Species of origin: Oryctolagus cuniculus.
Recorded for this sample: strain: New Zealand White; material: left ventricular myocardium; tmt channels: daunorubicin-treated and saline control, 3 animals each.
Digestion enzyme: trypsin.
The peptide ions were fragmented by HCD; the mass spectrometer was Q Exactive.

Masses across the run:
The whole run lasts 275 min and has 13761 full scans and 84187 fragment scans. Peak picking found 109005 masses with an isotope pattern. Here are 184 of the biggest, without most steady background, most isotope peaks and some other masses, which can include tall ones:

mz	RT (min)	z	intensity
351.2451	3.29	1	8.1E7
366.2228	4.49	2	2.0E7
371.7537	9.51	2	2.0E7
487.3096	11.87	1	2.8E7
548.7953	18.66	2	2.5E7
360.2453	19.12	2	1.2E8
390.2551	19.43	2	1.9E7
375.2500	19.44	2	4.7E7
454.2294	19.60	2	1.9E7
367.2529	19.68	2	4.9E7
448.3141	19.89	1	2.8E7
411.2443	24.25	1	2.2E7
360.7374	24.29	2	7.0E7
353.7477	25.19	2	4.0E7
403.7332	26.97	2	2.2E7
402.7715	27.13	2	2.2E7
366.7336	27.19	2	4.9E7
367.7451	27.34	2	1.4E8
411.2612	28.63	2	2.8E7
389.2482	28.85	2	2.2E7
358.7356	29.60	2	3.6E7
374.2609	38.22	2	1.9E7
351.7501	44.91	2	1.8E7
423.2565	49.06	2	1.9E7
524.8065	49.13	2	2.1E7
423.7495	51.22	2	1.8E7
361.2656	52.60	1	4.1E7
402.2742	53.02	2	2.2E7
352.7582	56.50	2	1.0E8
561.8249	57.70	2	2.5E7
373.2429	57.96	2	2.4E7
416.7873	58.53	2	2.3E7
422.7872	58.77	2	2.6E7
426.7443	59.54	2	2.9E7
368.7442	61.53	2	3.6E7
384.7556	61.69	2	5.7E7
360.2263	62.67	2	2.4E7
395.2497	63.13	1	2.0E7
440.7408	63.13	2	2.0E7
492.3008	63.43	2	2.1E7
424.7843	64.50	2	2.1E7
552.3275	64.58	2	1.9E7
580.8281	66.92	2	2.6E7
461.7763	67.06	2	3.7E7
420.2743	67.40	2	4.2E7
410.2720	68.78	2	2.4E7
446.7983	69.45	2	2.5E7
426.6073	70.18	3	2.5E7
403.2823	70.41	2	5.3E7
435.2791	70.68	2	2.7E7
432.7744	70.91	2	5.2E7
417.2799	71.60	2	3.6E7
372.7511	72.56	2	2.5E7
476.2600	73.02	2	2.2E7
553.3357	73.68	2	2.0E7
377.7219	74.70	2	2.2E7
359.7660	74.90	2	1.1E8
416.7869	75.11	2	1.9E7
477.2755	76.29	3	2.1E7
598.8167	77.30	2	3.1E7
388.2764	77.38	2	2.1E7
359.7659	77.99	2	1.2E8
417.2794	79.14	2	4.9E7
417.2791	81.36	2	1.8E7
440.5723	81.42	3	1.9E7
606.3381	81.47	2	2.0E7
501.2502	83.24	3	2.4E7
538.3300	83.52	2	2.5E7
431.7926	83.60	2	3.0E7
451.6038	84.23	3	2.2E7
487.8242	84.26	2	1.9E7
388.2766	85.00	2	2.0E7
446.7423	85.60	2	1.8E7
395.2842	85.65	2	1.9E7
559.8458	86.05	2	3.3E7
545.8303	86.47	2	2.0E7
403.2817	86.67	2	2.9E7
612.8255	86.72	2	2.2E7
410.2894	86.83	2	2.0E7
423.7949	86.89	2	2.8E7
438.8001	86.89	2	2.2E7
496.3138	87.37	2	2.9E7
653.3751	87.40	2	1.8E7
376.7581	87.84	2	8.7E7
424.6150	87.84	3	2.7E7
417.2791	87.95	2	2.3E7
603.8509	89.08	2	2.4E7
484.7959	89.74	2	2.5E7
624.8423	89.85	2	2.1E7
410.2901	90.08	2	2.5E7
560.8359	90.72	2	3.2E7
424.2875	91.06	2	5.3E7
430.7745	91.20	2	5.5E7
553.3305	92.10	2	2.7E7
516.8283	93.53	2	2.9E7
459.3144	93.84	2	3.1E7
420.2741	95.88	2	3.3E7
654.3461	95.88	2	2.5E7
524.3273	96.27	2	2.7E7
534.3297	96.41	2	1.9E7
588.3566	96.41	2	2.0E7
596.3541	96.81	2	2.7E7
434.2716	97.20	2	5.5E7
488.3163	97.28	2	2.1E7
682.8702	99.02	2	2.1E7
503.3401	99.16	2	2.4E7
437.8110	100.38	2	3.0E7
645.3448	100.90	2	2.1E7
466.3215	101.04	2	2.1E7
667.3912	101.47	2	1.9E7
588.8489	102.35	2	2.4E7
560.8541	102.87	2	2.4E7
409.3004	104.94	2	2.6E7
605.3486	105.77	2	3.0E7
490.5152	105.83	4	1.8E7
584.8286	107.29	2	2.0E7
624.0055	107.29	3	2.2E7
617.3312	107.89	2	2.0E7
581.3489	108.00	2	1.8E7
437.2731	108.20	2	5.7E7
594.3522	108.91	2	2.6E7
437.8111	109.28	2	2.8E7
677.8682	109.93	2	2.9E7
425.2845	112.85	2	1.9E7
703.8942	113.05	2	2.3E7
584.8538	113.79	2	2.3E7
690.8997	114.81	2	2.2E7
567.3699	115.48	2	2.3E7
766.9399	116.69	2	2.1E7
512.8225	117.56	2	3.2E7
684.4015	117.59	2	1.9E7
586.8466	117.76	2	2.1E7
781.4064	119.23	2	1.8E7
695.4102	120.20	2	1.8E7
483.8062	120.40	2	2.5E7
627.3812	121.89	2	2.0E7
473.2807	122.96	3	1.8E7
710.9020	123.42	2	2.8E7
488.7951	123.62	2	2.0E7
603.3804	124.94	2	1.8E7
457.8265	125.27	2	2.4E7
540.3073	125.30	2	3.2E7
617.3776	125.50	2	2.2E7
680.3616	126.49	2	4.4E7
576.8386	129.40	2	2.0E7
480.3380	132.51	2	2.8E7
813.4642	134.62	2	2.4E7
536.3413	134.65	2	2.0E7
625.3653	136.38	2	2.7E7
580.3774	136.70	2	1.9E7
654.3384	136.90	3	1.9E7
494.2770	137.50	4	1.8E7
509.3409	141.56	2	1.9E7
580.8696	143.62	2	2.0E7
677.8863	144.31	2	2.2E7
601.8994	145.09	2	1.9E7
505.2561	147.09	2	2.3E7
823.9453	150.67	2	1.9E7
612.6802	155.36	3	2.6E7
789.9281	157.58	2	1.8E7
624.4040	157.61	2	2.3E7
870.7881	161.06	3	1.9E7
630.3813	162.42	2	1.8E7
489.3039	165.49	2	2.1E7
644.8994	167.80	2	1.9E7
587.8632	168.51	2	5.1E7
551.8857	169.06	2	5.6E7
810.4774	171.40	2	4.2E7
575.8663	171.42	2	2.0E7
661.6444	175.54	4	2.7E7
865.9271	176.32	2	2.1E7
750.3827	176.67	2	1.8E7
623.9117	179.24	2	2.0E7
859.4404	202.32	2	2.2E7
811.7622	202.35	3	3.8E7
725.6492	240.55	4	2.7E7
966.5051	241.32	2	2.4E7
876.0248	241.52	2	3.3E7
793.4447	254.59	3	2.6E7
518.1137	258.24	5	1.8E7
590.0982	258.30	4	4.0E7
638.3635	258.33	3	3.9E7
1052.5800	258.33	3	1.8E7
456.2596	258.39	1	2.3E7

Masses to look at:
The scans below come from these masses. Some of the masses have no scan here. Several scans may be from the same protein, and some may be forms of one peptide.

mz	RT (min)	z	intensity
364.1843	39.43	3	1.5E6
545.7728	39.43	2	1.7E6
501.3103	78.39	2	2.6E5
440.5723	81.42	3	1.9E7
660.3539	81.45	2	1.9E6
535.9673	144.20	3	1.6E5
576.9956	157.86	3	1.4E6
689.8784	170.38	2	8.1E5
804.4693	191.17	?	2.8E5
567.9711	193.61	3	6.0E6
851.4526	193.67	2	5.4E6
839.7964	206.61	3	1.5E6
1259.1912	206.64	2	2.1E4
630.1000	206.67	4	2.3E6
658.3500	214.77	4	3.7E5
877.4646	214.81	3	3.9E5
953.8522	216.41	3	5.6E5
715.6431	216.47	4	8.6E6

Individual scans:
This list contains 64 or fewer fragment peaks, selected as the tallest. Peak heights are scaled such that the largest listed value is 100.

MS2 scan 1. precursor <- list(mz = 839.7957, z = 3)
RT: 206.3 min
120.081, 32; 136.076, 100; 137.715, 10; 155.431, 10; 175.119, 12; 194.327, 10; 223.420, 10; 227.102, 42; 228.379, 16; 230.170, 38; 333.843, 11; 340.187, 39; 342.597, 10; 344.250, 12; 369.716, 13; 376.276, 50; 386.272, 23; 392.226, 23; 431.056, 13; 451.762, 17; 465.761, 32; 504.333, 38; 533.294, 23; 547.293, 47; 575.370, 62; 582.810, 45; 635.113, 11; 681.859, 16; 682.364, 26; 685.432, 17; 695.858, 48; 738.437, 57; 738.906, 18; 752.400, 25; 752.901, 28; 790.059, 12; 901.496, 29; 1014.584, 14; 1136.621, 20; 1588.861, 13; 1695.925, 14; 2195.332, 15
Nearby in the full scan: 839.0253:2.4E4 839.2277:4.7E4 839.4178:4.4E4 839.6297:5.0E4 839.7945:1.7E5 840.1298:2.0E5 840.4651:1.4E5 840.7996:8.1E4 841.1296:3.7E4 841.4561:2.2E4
Identified fragments:
  376.276 y1 +K(tmt)
  504.333 y2 +Q
  575.370 y3 +A
  738.437 y4 +Y
  901.496 y5 +Y
  1014.584 y6 +L
  386.272 b1 +(tmt)-R
  392.226 b4^2 +HPY
  465.761 b5^2 +F
  547.293 b6^2 +Y
  582.810 b7^2 +A
  695.858 b9^2 +PE
  752.400 b10^2 +L
  227.102 PE internal
  340.187 PEL internal
  120.081 imm F
  136.076 imm Y
  230.170 whole tag
  752.901 b10^2 M+1
Best hit: (tmt)-RHPYFYAPELLYYAQK(tmt), firm, 99%

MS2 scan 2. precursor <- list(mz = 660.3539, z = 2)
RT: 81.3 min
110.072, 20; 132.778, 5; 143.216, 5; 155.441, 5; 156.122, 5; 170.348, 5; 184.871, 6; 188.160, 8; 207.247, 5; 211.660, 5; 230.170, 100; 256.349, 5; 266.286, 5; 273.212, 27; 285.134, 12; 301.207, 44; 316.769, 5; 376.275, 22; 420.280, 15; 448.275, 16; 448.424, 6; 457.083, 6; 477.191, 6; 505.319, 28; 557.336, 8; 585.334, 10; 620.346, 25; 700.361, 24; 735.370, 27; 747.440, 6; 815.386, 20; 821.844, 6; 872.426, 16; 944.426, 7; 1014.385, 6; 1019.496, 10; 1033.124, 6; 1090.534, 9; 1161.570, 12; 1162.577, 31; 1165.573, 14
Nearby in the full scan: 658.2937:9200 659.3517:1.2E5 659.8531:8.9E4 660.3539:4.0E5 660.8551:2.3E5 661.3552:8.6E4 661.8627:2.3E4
Identified fragments:
  376.275 y1 +K(tmt)
  505.319 y2 +E
  620.346 y3 +D
  735.370 y4 +D
  872.426 y5 +H
  1019.496 y6 +F
  301.207 b1 +(tmt)-A
  448.275 b2 +F
  585.334 b3 +H
  700.361 b4 +D
  815.386 b5 +D
  944.426 b6 +E
  273.212 a1
  420.280 a2
  557.336 a3
  285.134 FH internal
  110.072 imm H
  230.170 whole tag
Best hit: (tmt)-AFHDDEK(tmt), firm, 99%

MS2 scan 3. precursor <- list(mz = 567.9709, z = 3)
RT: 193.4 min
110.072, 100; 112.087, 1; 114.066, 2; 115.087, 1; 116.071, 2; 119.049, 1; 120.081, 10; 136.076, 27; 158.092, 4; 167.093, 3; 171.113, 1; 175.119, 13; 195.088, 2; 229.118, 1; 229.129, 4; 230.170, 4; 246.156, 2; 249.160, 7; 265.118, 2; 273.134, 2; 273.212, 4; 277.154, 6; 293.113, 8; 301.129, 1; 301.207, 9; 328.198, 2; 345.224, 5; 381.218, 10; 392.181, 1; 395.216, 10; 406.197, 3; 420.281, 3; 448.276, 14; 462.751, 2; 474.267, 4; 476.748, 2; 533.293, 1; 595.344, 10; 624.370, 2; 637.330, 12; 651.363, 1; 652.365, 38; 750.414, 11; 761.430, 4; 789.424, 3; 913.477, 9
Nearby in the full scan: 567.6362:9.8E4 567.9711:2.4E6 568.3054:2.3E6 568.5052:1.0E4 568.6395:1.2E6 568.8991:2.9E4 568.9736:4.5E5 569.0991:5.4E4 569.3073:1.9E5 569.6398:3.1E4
Identified fragments:
  175.119 y1 +R
  246.156 y2 +A
  345.224 y3 +V
  474.267 y4 +E
  637.330 y5 +Y
  750.414 y6 +L
  913.477 y7 +Y
  301.207 b1 +(tmt)-A
  448.276 b2 +F
  595.344 b3 +F
  652.365 b4 +G
  789.424 b5 +H
  395.216 b5^2
  476.748 b6^2 +Y
  533.293 b7^2 +L
  158.092 y1-NH3
  229.129 y2-NH3
  328.198 y3-NH3
  273.212 a1
  420.281 a2
  624.370 a4
  761.430 a5
  167.093 GH-CO internal
  171.113 VA internal
  195.088 GH internal
  229.118 EV internal
  249.160 YL-CO internal
  265.118 YE-CO internal
  273.134 HY-CO internal
  277.154 YL internal
  293.113 YE internal
  301.129 HY internal
  392.181 YEV internal
  406.197 LYE internal
  110.072 imm H
  112.087 imm R-NH3
  120.081 imm F
  136.076 imm Y
  230.170 whole tag
Best hit: (tmt)-AFFGHYLYEVAR, firm, 99%

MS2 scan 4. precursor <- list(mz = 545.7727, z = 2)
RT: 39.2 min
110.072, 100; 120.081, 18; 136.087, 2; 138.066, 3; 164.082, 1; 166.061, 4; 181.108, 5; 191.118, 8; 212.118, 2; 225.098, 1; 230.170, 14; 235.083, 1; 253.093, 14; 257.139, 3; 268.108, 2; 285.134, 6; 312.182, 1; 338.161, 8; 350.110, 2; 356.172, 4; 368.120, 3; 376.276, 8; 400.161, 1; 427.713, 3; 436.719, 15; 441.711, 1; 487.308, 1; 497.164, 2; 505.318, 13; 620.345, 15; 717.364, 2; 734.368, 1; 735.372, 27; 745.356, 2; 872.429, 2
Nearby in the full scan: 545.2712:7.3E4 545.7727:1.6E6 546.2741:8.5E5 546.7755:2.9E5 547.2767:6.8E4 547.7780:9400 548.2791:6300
Against scan 2, the neutral mass is about 229.16 Da lighter. Recurring here: that scan's y1, y2, y3, y4 and y5. Shifted by that mass: scan 2's b3 to 356.172.
Identified fragments:
  376.276 y1 +K(tmt)
  505.318 y2 +E
  620.345 y3 +D
  735.372 y4 +D
  872.429 y5 +H
  436.719 y5^2
  356.172 b3 +AFH
  487.308 y2-H2O
  717.364 y4-H2O
  427.713 y5-H2O^2
  338.161 b3-H2O
  191.118 a2
  225.098 HD-CO internal
  253.093 HD internal
  257.139 FH-CO internal
  285.134 FH internal
  368.120 HDD internal
  400.161 FHD internal
  497.164 HDDE internal
  110.072 imm H
  120.081 imm F
  230.170 whole tag
Best hit: AFHDDEK(tmt), firm, 99%

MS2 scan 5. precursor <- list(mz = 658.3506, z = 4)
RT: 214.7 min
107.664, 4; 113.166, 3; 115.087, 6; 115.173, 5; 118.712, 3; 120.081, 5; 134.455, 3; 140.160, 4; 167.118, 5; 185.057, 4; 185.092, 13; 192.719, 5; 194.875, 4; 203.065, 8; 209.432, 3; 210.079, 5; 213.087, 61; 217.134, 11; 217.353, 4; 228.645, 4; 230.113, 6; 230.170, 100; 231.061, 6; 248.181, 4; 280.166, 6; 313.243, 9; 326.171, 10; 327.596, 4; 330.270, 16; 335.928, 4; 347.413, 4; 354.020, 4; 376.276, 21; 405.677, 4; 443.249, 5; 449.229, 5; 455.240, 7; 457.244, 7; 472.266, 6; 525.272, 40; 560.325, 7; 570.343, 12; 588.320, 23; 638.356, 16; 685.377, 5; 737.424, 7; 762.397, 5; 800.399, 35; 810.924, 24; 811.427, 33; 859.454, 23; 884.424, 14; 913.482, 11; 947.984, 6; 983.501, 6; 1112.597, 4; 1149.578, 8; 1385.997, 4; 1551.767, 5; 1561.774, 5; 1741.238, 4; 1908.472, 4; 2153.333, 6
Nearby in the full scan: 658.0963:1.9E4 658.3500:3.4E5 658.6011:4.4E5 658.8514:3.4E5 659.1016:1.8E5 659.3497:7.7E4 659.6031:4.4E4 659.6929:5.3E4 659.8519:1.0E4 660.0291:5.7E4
Identified fragments:
  376.276 y1 +K(tmt)
  525.272 y2 +C(mmts)
  638.356 y3 +L
  737.424 y4 +V
  1149.578 y8
  762.397 y11^2 +FAR
  810.924 y12^2 +P
  859.454 y13^2 +P
  231.061 b2 +DD
  588.320 b3 +K(tmt)
  685.377 b4 +P
  800.399 b5 +D
  913.482 b6 +L
  457.244 b6^2
  203.065 a2
  560.325 a3
  326.171 PDL internal
  472.266 PFAR internal
  570.343 DK(tmt)P internal
  120.081 imm F
  230.170 whole tag
  811.427 y12^2 M+1
Best hit: DDK(tmt)PDLPPFARPEADVLC(mmts)K(tmt), firm, 99%

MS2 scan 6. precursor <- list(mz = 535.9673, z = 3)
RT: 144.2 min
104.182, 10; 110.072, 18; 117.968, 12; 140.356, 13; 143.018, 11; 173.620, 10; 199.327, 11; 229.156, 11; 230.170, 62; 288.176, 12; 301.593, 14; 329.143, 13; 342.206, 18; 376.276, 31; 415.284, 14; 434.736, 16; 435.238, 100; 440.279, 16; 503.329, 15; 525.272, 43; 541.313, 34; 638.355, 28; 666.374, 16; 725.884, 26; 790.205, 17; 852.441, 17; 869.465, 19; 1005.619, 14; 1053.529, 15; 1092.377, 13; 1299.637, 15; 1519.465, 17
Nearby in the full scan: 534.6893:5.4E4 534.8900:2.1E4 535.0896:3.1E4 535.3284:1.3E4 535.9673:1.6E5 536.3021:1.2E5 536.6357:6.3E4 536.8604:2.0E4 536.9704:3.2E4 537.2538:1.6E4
Against scan 5, the neutral mass is about 1024.49 Da lighter. Recurring here: that scan's y1, y2 and y3.
Identified fragments:
  376.276 y1 +K(tmt)
  525.272 y2 +C(mmts)
  638.355 y3 +L
  229.156 b2^2 +(tmt)-AR
  342.206 b4^2 +PE
  869.465 b6 +AD
  435.238 b6^2
  541.313 b8^2 +VL
  440.279 b2-NH3
  666.374 b4-NH3
  230.170 whole tag
Best hit: (tmt)-ARPEADVLC(mmts)K(tmt), firm, 99%

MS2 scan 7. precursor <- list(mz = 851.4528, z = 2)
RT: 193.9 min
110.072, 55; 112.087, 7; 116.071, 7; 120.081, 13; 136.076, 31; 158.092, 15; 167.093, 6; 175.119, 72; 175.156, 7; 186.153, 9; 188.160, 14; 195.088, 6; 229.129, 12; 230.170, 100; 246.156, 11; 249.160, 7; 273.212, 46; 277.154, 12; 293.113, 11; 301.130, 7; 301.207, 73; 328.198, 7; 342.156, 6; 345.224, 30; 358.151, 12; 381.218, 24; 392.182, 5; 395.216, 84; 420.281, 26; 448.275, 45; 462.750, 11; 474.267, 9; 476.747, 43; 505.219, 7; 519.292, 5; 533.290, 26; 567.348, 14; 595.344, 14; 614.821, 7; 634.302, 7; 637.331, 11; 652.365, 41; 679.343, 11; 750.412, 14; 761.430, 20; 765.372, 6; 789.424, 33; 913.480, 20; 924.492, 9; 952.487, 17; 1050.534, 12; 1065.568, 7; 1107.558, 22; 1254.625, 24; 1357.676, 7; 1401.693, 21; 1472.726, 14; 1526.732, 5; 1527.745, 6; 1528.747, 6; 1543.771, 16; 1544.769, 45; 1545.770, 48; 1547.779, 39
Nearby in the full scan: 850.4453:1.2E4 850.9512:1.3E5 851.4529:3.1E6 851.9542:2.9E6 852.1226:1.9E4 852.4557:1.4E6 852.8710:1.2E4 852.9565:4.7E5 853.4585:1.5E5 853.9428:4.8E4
The same neutral mass as scan 3, at another charge and at about the same time. The peaks in common include scan 3's b7^2, y1, y2, y3, y4, y5, y6 and y7.
Identified fragments:
  175.119 y1 +R
  246.156 y2 +A
  345.224 y3 +V
  474.267 y4 +E
  637.331 y5 +Y
  750.412 y6 +L
  913.480 y7 +Y
  1050.534 y8 +H
  1107.558 y9 +G
  1254.625 y10 +F
  1401.693 y11 +F
  301.207 b1 +(tmt)-A
  448.275 b2 +F
  595.344 b3 +F
  652.365 b4 +G
  789.424 b5 +H
  952.487 b6 +Y
  476.747 b6^2
  1065.568 b7 +L
  533.290 b7^2
  614.821 b8^2 +Y
  1357.676 b9 +E
  679.343 b9^2
  158.092 y1-NH3
  229.129 y2-NH3
  328.198 y3-NH3
  273.212 a1
  420.281 a2
  567.348 a3
  761.430 a5
  924.492 a6
  167.093 GH-CO internal
  195.088 GH internal
  249.160 YL-CO internal
  277.154 YL internal
  293.113 YE internal
  301.130 HY internal
  342.156 FGH internal
  358.151 GHY internal
  392.182 YEV internal
  505.219 FGHY internal
  110.072 imm H
  112.087 imm R-NH3
  120.081 imm F
  136.076 imm Y
  230.170 whole tag
Best hit: (tmt)-AFFGHYLYEVAR, firm, 99%

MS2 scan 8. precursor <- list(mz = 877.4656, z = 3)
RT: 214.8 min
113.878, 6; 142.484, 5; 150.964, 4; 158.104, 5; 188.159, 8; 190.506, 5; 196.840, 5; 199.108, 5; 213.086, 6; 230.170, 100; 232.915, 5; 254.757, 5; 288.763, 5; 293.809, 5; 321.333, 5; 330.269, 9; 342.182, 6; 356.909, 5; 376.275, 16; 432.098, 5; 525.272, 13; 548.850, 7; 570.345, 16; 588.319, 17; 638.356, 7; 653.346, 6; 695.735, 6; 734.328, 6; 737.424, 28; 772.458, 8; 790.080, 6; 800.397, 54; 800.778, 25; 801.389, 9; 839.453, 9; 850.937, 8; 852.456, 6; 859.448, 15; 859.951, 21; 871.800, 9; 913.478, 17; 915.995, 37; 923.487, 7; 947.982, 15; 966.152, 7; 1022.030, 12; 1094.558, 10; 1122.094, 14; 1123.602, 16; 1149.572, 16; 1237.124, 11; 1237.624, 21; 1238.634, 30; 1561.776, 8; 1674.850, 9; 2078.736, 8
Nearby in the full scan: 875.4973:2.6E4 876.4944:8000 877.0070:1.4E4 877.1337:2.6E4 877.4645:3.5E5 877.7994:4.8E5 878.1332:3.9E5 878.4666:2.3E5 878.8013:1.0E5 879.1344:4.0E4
The same neutral mass as scan 5, at another charge and at about the same time. Shared peaks include that scan's b5, b6, y1, y2, y3, y4, y8 and y13^2.
Identified fragments:
  376.275 y1 +K(tmt)
  525.272 y2 +C(mmts)
  638.356 y3 +L
  737.424 y4 +V
  852.456 y5 +D
  923.487 y6 +A
  1149.572 y8 +PE
  653.346 y9^2 +R
  859.448 y13^2
  915.995 y14^2 +L
  1022.030 y16^2 +PD
  800.778 y17^3 +K(tmt)
  588.319 b3 +DDK(tmt)
  800.397 b5 +PD
  913.478 b6 +L
  850.937 y13-NH3^2
  1237.624 b9-NH3
  342.182 PPF internal
  570.345 DK(tmt)P internal
  230.170 whole tag
  859.951 y13^2 M+1
  1238.634 b9-NH3 M+1
Best hit: DDK(tmt)PDLPPFARPEADVLC(mmts)K(tmt), firm, 99%

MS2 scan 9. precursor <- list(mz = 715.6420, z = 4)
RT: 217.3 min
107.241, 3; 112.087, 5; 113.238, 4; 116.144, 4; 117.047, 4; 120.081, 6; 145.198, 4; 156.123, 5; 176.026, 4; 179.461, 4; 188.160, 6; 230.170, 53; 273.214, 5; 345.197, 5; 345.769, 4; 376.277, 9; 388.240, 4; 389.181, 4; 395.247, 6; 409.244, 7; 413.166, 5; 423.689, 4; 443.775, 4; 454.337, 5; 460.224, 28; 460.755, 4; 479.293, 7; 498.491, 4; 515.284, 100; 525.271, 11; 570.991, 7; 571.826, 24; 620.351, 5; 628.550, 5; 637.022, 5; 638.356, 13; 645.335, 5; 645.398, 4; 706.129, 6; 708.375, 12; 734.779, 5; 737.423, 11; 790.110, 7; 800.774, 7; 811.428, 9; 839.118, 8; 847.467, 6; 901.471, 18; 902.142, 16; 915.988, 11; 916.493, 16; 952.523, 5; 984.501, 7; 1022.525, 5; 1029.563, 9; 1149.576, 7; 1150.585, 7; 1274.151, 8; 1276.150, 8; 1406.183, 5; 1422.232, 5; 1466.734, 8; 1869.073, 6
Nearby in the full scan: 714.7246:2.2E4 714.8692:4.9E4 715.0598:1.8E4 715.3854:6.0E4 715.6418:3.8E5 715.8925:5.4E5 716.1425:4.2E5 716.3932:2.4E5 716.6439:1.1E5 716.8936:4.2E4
Against scan 8, this peptide measures about 229.16 Da heavier. Recurring here: scan 8's y1, y2, y3, y4, y8, y14^2 and y17^3. Moved by the same mass: that scan's b5 to 1029.563.
Identified fragments:
  376.277 y1 +K(tmt)
  525.271 y2 +C(mmts)
  638.356 y3 +L
  737.423 y4 +V
  1149.576 y8
  915.988 y14^2
  800.774 y17^3 +K(tmt)PD
  839.118 y18^3 +D
  345.197 b1 +(tmt)-D
  460.224 b2 +D
  409.244 b3^2 +K(tmt)
  1029.563 b5 +PD
  515.284 b5^2
  571.826 b6^2 +L
  620.351 b7^2 +P
  570.991 b11^3
  708.375 b15^3
  847.467 b11-NH3^2
  413.166 PEAD internal
  112.087 imm R-NH3
  120.081 imm F
  230.170 whole tag
  916.493 y14^2 M+1
  1150.585 y8 M+1
Best hit: (tmt)-DDK(tmt)PDLPPFARPEADVLC(mmts)K(tmt), firm, 99%

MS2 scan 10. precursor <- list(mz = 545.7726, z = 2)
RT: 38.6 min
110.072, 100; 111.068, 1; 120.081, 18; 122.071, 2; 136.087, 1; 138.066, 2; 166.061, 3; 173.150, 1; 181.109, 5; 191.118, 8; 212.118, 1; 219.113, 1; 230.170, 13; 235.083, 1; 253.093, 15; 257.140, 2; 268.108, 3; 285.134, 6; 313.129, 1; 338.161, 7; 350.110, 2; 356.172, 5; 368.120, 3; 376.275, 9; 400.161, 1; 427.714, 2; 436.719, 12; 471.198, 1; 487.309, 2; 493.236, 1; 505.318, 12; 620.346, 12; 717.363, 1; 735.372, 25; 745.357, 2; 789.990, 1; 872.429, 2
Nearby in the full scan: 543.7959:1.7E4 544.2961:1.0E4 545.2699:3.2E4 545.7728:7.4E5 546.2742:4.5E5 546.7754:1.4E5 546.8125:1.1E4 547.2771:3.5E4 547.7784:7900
The same precursor as scan 4. The peaks in common include that scan's b3, y1, y2, y3, y4, y5 and y5^2.
Identified fragments:
  376.275 y1 +K(tmt)
  505.318 y2 +E
  620.346 y3 +D
  735.372 y4 +D
  872.429 y5 +H
  436.719 y5^2
  219.113 b2 +AF
  356.172 b3 +H
  471.198 b4 +D
  487.309 y2-H2O
  717.363 y4-H2O
  427.714 y5-H2O^2
  338.161 b3-H2O
  191.118 a2
  253.093 HD internal
  257.140 FH-CO internal
  285.134 FH internal
  368.120 HDD internal
  400.161 FHD internal
  110.072 imm H
  120.081 imm F
  230.170 whole tag
Best hit: AFHDDEK(tmt), firm, 98%

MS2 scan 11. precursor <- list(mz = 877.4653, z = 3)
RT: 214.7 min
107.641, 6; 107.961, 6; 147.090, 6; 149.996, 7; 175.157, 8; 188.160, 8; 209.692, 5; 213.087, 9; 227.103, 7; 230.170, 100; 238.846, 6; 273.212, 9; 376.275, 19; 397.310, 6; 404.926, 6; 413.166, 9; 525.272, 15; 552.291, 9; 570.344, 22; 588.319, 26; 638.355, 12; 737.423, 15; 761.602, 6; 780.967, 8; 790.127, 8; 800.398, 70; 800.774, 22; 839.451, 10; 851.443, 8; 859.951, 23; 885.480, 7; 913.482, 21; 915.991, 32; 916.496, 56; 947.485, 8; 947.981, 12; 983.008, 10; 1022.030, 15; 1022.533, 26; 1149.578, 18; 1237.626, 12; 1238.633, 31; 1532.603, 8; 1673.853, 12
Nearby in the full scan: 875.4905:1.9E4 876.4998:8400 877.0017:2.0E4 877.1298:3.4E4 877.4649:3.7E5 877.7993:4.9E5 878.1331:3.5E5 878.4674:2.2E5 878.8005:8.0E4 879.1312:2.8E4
Same neutral mass as scan 5, in a different charge state and at about the same time. Recurring here: scan 5's b3, b5, b6, y1, y2, y3, y4 and y8.
Identified fragments:
  376.275 y1 +K(tmt)
  525.272 y2 +C(mmts)
  638.355 y3 +L
  737.423 y4 +V
  1149.578 y8
  915.991 y14^2
  1022.030 y16^2 +PD
  800.774 y17^3 +K(tmt)
  588.319 b3 +DDK(tmt)
  800.398 b5 +PD
  913.482 b6 +L
  947.485 b15^2
  1237.626 b9-NH3
  885.480 a6
  413.166 PEAD internal
  570.344 DK(tmt)P internal
  230.170 whole tag
  916.496 y14^2 M+1
  947.981 b15^2 M+1
  1022.533 y16^2 M+1
Best hit: DDK(tmt)PDLPPFARPEADVLC(mmts)K(tmt), good, 90%

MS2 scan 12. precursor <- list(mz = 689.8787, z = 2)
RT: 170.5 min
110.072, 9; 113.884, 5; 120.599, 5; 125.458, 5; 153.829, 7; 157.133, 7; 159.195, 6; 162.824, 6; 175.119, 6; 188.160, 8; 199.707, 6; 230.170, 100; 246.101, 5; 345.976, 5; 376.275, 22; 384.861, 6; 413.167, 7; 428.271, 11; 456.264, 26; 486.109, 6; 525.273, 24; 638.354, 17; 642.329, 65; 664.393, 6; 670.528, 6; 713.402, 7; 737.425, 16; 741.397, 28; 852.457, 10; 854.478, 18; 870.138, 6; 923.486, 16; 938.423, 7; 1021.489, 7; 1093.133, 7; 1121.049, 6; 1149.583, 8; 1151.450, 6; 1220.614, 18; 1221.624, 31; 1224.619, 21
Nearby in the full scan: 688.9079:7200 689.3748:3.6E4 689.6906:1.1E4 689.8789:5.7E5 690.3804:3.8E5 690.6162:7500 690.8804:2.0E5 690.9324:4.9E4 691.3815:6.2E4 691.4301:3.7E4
Against scan 6, the neutral mass is about 227.14 Da lighter. Shared peaks include that scan's y1, y2 and y3. Moved by the same mass: that scan's b6 to 642.329 (b4 here).
Identified fragments:
  376.275 y1 +K(tmt)
  525.273 y2 +C(mmts)
  638.354 y3 +L
  737.425 y4 +V
  852.457 y5 +D
  923.486 y6 +A
  456.264 b2 +(tmt)-PE
  642.329 b4 +AD
  741.397 b5 +V
  854.478 b6 +L
  428.271 a2
  713.402 a5
  230.170 whole tag
Best hit: (tmt)-PEADVLC(mmts)K(tmt), firm, 99%

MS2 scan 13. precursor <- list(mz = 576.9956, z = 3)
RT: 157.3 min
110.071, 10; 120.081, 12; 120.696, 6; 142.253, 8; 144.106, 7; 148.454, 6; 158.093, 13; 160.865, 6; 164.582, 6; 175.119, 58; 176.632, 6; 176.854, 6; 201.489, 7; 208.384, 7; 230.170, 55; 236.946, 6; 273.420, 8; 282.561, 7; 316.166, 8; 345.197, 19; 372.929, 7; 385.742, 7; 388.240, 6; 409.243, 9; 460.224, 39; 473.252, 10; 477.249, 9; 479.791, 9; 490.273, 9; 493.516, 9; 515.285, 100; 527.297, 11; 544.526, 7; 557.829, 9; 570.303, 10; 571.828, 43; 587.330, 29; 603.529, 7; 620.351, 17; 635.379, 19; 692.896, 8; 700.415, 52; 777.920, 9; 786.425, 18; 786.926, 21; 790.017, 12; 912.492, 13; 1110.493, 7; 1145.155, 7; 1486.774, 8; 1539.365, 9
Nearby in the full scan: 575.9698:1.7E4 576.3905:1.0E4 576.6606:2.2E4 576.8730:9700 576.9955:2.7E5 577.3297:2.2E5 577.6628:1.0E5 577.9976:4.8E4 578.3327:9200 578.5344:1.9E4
Compared with scan 9, this peptide measures about 1130.57 Da lighter. Shared peaks include that scan's b1, b2, b3^2, b5^2, b6^2 and b7^2.
Identified fragments:
  175.119 y1 +R
  490.273 y4 +PFA
  587.330 y5 +P
  700.415 y6 +L
  912.492 y8 +PD
  635.379 y9^2 +K(tmt)
  692.896 y10^2 +D
  345.197 b1 +(tmt)-D
  460.224 b2 +D
  409.243 b3^2 +K(tmt)
  515.285 b5^2 +PD
  571.828 b6^2 +L
  620.351 b7^2 +P
  158.093 y1-NH3
  473.252 y4-NH3
  570.303 y5-NH3
  316.166 PFA internal
  120.081 imm F
  230.170 whole tag
Best hit: (tmt)-DDK(tmt)PDLPPFAR, firm, 99%

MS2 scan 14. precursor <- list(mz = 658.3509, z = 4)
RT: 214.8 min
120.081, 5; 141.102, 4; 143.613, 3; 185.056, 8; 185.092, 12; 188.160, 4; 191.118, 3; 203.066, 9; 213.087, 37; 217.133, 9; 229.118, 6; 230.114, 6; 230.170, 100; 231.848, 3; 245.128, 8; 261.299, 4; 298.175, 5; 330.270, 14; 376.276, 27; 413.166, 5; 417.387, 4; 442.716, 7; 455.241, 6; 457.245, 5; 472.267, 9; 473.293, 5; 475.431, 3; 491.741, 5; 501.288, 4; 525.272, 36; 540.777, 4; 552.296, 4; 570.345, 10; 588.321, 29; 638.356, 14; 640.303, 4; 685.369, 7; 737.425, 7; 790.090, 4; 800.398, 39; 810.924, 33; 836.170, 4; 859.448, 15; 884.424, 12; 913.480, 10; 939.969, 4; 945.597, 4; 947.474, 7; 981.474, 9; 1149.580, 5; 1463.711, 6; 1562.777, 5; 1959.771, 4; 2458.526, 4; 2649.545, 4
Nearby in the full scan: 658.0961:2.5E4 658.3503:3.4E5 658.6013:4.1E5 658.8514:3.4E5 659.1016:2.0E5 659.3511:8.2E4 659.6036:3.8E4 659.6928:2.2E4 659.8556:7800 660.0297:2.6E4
Same neutral mass as scan 11, in a different charge state and at about the same time. Shared peaks include scan 11's b5, b6, b15^2, y1, y2, y3, y4 and y8.
Identified fragments:
  376.276 y1 +K(tmt)
  525.272 y2 +C(mmts)
  638.356 y3 +L
  737.425 y4 +V
  1149.580 y8
  810.924 y12^2
  859.448 y13^2 +P
  588.321 b3 +DDK(tmt)
  685.369 b4 +P
  800.398 b5 +D
  913.480 b6 +L
  457.245 b6^2
  947.474 b15^2
  203.066 a2
  185.092 PD-CO internal
  213.087 PD internal
  217.133 PF-CO internal
  229.118 DL internal
  245.128 PF internal
  413.166 PEAD internal
  472.267 PFAR internal
  473.293 DK(tmt) internal
  570.345 DK(tmt)P internal
  120.081 imm F
  230.170 whole tag
Best hit: DDK(tmt)PDLPPFARPEADVLC(mmts)K(tmt), firm, 98%

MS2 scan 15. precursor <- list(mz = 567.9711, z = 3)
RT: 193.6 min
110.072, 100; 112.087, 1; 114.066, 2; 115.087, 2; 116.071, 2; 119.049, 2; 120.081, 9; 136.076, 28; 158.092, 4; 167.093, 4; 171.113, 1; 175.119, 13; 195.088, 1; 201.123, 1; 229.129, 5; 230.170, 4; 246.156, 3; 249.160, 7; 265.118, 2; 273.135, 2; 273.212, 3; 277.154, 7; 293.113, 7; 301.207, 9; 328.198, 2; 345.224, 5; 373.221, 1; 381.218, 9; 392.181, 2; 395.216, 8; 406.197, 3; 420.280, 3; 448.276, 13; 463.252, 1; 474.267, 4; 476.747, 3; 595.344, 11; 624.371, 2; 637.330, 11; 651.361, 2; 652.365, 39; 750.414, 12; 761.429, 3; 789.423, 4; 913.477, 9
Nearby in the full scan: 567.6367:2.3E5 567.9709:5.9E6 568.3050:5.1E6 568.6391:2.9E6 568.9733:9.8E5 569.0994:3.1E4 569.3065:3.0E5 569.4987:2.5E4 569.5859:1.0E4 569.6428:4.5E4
The same neutral mass as scan 7, in a different charge state and at about the same time. Recurring here: that scan's b6^2, y1, y2, y3, y4, y5, y6 and y7.
Identified fragments:
  175.119 y1 +R
  246.156 y2 +A
  345.224 y3 +V
  474.267 y4 +E
  637.330 y5 +Y
  750.414 y6 +L
  913.477 y7 +Y
  301.207 b1 +(tmt)-A
  448.276 b2 +F
  595.344 b3 +F
  652.365 b4 +G
  789.423 b5 +H
  395.216 b5^2
  476.747 b6^2 +Y
  158.092 y1-NH3
  229.129 y2-NH3
  328.198 y3-NH3
  273.212 a1
  420.280 a2
  624.371 a4
  761.429 a5
  167.093 GH-CO internal
  171.113 VA internal
  195.088 GH internal
  249.160 YL-CO internal
  265.118 YE-CO internal
  277.154 YL internal
  293.113 YE internal
  392.181 YEV internal
  406.197 LYE internal
  110.072 imm H
  112.087 imm R-NH3
  120.081 imm F
  136.076 imm Y
  230.170 whole tag
Best hit: (tmt)-AFFGHYLYEVAR, firm, 99%

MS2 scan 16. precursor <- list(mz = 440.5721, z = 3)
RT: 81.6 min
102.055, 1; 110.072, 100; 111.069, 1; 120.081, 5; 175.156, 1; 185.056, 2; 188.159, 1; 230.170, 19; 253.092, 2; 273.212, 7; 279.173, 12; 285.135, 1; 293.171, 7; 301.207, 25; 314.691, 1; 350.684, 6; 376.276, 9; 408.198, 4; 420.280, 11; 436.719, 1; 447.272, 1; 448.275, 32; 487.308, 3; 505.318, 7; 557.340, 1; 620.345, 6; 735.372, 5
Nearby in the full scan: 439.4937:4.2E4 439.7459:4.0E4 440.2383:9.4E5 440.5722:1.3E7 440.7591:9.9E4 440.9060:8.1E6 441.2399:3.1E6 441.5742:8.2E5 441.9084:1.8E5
Same neutral mass as scan 2, in a different charge state and at about the same time. Shared peaks include that scan's b1, b2, y1, y2, y3 and y4.
Identified fragments:
  376.276 y1 +K(tmt)
  505.318 y2 +E
  620.345 y3 +D
  735.372 y4 +D
  436.719 y5^2 +H
  301.207 b1 +(tmt)-A
  448.275 b2 +F
  293.171 b3^2 +H
  350.684 b4^2 +D
  408.198 b5^2 +D
  487.308 y2-H2O
  273.212 a1
  420.280 a2
  557.340 a3
  253.092 HD internal
  285.135 FH internal
  102.055 imm E
  110.072 imm H
  120.081 imm F
  230.170 whole tag
Best hit: (tmt)-AFHDDEK(tmt), firm, 99%

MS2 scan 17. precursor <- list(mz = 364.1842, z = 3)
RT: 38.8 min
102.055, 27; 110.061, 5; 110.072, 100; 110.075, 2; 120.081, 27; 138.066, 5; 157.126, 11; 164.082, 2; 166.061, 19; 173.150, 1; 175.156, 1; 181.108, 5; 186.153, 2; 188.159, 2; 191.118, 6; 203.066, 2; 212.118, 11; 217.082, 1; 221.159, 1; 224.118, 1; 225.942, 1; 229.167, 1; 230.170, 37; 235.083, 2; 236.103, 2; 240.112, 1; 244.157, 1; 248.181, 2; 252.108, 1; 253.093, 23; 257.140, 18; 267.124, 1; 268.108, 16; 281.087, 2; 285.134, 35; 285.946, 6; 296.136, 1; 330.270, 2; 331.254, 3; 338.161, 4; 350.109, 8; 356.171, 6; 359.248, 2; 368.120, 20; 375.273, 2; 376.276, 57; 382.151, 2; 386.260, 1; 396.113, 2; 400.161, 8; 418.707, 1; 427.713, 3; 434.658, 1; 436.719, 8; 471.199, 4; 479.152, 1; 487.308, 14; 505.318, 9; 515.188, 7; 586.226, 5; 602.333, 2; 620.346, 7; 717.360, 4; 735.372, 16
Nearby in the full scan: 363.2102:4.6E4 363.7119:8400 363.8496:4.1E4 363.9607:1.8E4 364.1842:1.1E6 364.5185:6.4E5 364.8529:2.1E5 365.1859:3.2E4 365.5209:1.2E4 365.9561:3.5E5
The same neutral mass as scan 4, at another charge and at about the same time. Shared peaks include scan 4's b3, y1, y2, y3, y4 and y5^2.
Identified fragments:
  376.276 y1 +K(tmt)
  505.318 y2 +E
  620.346 y3 +D
  735.372 y4 +D
  436.719 y5^2 +H
  356.171 b3 +AFH
  471.199 b4 +D
  236.103 b4^2
  586.226 b5 +D
  359.248 y1-NH3
  487.308 y2-H2O
  244.157 y2-H2O^2
  602.333 y3-H2O
  717.360 y4-H2O
  427.713 y5-H2O^2
  338.161 b3-H2O
  191.118 a2
  253.093 HD internal
  257.140 FH-CO internal
  285.134 FH internal
  368.120 HDD internal
  400.161 FHD internal
  515.188 FHDD internal
  102.055 imm E
  110.072 imm H
  120.081 imm F
  230.170 whole tag
Best hit: AFHDDEK(tmt), firm, 99%

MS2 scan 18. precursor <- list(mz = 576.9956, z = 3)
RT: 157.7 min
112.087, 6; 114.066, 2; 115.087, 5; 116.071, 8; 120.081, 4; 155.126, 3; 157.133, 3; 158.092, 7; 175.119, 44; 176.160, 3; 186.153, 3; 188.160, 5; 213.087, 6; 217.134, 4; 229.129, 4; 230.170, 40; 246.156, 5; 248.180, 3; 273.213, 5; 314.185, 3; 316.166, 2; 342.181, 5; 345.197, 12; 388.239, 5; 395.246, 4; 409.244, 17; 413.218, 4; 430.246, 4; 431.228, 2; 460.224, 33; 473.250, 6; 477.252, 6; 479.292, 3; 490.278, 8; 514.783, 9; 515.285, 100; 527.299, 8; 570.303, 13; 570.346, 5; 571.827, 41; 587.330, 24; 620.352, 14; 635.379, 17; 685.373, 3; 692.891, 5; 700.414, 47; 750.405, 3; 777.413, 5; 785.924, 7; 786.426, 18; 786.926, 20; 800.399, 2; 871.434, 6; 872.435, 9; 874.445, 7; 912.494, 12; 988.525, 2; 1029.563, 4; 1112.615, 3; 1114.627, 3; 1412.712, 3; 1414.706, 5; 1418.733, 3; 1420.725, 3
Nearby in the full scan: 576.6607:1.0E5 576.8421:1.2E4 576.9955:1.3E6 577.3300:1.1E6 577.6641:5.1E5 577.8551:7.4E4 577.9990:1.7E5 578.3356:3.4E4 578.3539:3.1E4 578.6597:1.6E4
Same precursor as scan 13 and at about the same time. The peaks in common include that scan's b7^2, y1, y4, y5, y6, y8, y9^2 and y10^2.
Identified fragments:
  175.119 y1 +R
  246.156 y2 +A
  490.278 y4 +PF
  587.330 y5 +P
  700.414 y6 +L
  912.494 y8 +PD
  635.379 y9^2 +K(tmt)
  692.891 y10^2 +D
  345.197 b1 +(tmt)-D
  460.224 b2 +D
  409.244 b3^2 +K(tmt)
  1029.563 b5 +PD
  515.285 b5^2
  571.827 b6^2 +L
  620.352 b7^2 +P
  158.092 y1-NH3
  229.129 y2-NH3
  473.250 y4-NH3
  570.303 y5-NH3
  213.087 PD internal
  316.166 PFA internal
  342.181 PPF internal
  413.218 PPFA internal
  570.346 DK(tmt)P internal
  685.373 DK(tmt)PD internal
  112.087 imm R-NH3
  120.081 imm F
  230.170 whole tag
Best hit: (tmt)-DDK(tmt)PDLPPFAR, firm, 99%

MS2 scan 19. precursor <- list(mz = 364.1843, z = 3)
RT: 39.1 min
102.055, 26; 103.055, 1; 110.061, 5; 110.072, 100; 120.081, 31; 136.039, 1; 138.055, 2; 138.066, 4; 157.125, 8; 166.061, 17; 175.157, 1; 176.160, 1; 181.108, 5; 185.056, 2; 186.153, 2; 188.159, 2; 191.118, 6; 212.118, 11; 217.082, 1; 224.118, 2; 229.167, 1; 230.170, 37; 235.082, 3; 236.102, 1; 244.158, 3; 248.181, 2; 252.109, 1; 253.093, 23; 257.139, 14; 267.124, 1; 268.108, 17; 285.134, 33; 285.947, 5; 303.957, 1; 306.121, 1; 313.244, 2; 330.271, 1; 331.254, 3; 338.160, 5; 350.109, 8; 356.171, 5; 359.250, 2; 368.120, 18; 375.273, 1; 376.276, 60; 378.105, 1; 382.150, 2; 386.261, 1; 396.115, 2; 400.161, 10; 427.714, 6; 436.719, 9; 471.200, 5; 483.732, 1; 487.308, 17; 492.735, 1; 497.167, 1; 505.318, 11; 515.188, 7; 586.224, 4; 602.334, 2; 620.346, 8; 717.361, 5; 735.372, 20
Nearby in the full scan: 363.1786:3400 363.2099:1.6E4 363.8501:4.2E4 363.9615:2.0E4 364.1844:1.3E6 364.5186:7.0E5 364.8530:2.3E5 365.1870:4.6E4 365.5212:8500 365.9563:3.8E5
The same neutral mass as scan 4, in a different charge state and at about the same time. Recurring here: that scan's b3, y1, y2, y3, y4 and y5^2.
Identified fragments:
  376.276 y1 +K(tmt)
  505.318 y2 +E
  620.346 y3 +D
  735.372 y4 +D
  436.719 y5^2 +H
  356.171 b3 +AFH
  471.200 b4 +D
  236.102 b4^2
  586.224 b5 +D
  359.250 y1-NH3
  487.308 y2-H2O
  244.158 y2-H2O^2
  602.334 y3-H2O
  717.361 y4-H2O
  427.714 y5-H2O^2
  338.160 b3-H2O
  191.118 a2
  253.093 HD internal
  257.139 FH-CO internal
  285.134 FH internal
  368.120 HDD internal
  400.161 FHD internal
  515.188 FHDD internal
  102.055 imm E
  110.072 imm H
  120.081 imm F
  230.170 whole tag
Best hit: AFHDDEK(tmt), firm, 99%

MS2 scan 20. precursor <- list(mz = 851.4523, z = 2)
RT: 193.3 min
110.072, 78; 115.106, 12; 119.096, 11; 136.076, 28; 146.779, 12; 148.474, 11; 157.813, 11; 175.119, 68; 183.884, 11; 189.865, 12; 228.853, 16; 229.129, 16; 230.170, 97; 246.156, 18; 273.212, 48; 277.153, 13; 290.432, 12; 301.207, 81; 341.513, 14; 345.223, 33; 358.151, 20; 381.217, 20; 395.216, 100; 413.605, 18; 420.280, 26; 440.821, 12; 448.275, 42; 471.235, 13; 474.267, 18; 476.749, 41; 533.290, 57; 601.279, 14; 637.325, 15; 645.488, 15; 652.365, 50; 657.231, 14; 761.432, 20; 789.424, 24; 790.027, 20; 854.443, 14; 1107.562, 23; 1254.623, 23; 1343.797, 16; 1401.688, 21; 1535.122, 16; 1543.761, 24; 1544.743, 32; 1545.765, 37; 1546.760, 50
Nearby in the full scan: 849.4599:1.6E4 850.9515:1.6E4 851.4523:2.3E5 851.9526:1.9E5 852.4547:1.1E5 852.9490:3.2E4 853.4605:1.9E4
Same neutral mass as scan 3, in a different charge state and at about the same time. Recurring here: scan 3's b5, b6^2, b7^2, y1, y2, y3, y4 and y5.
Identified fragments:
  175.119 y1 +R
  246.156 y2 +A
  345.223 y3 +V
  474.267 y4 +E
  637.325 y5 +Y
  1107.562 y9
  1254.623 y10 +F
  1401.688 y11 +F
  301.207 b1 +(tmt)-A
  448.275 b2 +F
  652.365 b4 +FG
  789.424 b5 +H
  476.749 b6^2 +Y
  533.290 b7^2 +L
  229.129 y2-NH3
  273.212 a1
  420.280 a2
  761.432 a5
  277.153 YL internal
  358.151 GHY internal
  471.235 GHYL internal
  110.072 imm H
  136.076 imm Y
  230.170 whole tag
Best hit: (tmt)-AFFGHYLYEVAR, firm, 99%

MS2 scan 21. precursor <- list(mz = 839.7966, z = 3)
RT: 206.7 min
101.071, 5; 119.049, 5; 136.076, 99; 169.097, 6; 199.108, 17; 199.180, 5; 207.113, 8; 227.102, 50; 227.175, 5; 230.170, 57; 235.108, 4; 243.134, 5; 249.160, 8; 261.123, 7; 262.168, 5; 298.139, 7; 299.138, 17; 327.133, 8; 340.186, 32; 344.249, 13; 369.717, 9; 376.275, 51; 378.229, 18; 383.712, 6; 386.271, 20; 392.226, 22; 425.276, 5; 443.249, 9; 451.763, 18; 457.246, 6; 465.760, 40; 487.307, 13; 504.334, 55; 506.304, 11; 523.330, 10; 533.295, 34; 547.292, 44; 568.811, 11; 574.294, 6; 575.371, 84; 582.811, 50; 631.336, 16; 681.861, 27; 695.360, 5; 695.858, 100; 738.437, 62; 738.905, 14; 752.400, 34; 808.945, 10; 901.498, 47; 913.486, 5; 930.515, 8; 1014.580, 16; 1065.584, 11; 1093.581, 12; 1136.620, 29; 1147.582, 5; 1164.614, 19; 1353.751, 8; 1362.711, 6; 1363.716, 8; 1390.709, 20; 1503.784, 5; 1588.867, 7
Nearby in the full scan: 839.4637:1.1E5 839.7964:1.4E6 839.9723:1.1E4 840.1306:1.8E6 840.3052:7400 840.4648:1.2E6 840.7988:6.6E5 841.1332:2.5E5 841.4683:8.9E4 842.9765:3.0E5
Same precursor as scan 1 and at about the same time. Recurring here: that scan's b9^2, b10^2, y1, y2, y3, y4, y5 and y6.
Identified fragments:
  376.275 y1 +K(tmt)
  504.334 y2 +Q
  575.371 y3 +A
  738.437 y4 +Y
  369.717 y4^2
  901.498 y5 +Y
  1014.580 y6 +L
  1353.751 y9 +PEL
  386.271 b1 +(tmt)-R
  523.330 b2 +H
  262.168 b2^2
  392.226 b4^2 +PY
  930.515 b5 +F
  465.760 b5^2
  1093.581 b6 +Y
  547.292 b6^2
  1164.614 b7 +A
  582.811 b7^2
  631.336 b8^2 +P
  1390.709 b9 +E
  695.858 b9^2
  1503.784 b10 +L
  752.400 b10^2
  808.945 b11^2 +L
  487.307 y2-NH3
  506.304 b2-NH3
  383.712 b4-NH3^2
  913.486 b5-NH3
  457.246 b5-NH3^2
  1147.582 b7-NH3
  574.294 b7-NH3^2
  1065.584 a6
  1136.620 a7
  1362.711 a9
  169.097 AP internal
  199.108 PE-CO internal
  199.180 LL-CO internal
  207.113 YA-CO internal
  227.102 PE internal
  227.175 LL internal
  235.108 YA internal
  243.134 EL internal
  261.123 PY internal
  298.139 APE internal
  299.138 YY-CO internal
  327.133 YY internal
  340.186 PEL internal
  101.071 imm Q
  136.076 imm Y
  230.170 whole tag
  1363.716 a9 M+1
Best hit: (tmt)-RHPYFYAPELLYYAQK(tmt), firm, 99%

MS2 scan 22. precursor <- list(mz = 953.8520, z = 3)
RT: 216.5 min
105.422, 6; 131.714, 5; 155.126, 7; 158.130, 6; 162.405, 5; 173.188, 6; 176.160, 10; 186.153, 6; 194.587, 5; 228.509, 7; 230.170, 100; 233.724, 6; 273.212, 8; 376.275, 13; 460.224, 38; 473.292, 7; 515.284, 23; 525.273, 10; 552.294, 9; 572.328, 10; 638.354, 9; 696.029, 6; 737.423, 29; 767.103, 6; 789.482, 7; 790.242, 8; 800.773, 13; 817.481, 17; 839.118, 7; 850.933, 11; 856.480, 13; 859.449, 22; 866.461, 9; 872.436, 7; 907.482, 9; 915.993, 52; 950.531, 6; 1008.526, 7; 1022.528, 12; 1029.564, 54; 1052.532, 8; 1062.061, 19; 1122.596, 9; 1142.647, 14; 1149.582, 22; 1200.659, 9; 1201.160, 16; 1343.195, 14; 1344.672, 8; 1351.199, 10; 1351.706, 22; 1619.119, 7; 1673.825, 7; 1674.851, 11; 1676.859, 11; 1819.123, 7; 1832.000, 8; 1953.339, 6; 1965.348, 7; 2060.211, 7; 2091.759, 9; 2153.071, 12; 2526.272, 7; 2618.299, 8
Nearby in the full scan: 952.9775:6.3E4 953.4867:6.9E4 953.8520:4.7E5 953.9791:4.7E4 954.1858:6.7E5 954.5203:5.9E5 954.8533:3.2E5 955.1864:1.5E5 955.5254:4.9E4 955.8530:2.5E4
Same neutral mass as scan 9, in a different charge state. Recurring here: that scan's y1, y2, y3, y4, y8, y14^2, y17^3 and y18^3.
Identified fragments:
  376.275 y1 +K(tmt)
  525.273 y2 +C(mmts)
  638.354 y3 +L
  737.423 y4 +V
  1052.532 y7 +EAD
  1149.582 y8 +P
  859.449 y13^2
  915.993 y14^2 +L
  1200.659 y17^2 +K(tmt)PD
  800.773 y17^3
  839.118 y18^3 +D
  460.224 b2 +(tmt)-DD
  817.481 b3 +K(tmt)
  1029.564 b5 +PD
  515.284 b5^2
  1142.647 b6 +L
  1062.061 b15^2
  850.933 y13-NH3^2
  907.482 y14-NH3^2
  789.482 a3
  473.292 DK(tmt) internal
  230.170 whole tag
  1201.160 y17^2 M+1
Best hit: (tmt)-DDK(tmt)PDLPPFARPEADVLC(mmts)K(tmt), firm, 99%

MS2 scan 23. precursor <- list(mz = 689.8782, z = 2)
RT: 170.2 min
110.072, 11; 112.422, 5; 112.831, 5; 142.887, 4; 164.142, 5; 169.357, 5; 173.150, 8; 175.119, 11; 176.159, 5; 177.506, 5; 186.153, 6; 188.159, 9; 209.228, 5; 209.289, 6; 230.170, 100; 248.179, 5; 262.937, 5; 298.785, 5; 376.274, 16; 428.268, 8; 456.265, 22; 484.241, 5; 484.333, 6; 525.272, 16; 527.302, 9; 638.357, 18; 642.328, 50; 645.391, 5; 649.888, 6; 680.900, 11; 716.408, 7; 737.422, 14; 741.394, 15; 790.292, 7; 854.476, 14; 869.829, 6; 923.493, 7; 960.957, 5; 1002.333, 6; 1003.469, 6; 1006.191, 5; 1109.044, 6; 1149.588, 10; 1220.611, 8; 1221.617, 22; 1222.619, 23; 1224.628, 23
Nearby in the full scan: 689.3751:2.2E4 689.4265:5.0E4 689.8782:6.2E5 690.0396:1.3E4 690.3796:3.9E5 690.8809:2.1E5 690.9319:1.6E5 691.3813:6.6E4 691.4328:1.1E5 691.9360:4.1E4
The same precursor as scan 12 and at about the same time. The peaks in common include that scan's b4, b5, b6, y1, y2, y3, y4 and y6.
Identified fragments:
  376.274 y1 +K(tmt)
  525.272 y2 +C(mmts)
  638.357 y3 +L
  737.422 y4 +V
  923.493 y6 +AD
  456.265 b2 +(tmt)-PE
  527.302 b3 +A
  642.328 b4 +D
  741.394 b5 +V
  854.476 b6 +L
  1003.469 b7 +C(mmts)
  428.268 a2
  230.170 whole tag
Best hit: (tmt)-PEADVLC(mmts)K(tmt), firm, 99%

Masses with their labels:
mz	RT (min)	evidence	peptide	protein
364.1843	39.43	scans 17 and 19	AFHDDEK(tmt)	ALB
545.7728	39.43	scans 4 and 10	AFHDDEK(tmt)	ALB
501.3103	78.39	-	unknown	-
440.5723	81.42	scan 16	(tmt)-AFHDDEK(tmt)	ALB
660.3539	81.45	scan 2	(tmt)-AFHDDEK(tmt)	ALB
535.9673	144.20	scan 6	(tmt)-ARPEADVLC(mmts)K(tmt)	ALB
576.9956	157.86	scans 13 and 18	(tmt)-DDK(tmt)PDLPPFAR	ALB
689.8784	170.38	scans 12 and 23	(tmt)-PEADVLC(mmts)K(tmt)	ALB
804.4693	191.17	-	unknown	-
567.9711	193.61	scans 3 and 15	(tmt)-AFFGHYLYEVAR	ALB
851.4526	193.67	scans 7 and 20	(tmt)-AFFGHYLYEVAR	ALB
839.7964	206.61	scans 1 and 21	(tmt)-RHPYFYAPELLYYAQK(tmt)	ALB
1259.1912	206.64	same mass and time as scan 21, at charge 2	(tmt)-RHPYFYAPELLYYAQK(tmt)	ALB
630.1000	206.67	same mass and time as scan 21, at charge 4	(tmt)-RHPYFYAPELLYYAQK(tmt)	ALB
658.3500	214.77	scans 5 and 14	DDK(tmt)PDLPPFARPEADVLC(mmts)K(tmt)	ALB
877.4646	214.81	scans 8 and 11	DDK(tmt)PDLPPFARPEADVLC(mmts)K(tmt)	ALB
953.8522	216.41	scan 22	(tmt)-DDK(tmt)PDLPPFARPEADVLC(mmts)K(tmt)	ALB
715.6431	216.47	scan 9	(tmt)-DDK(tmt)PDLPPFARPEADVLC(mmts)K(tmt)	ALB

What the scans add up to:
- Scans 1, 2, 3, 4, 5, 6, 7, 8, 9, 10, 11, 12, 13, 14, 15, 16, 17, 18, 19, 20, 21, 22 and 23: 7 peptides of Albumin (ALB, P49065). These scans cover residues 131-184 of its 608 residues.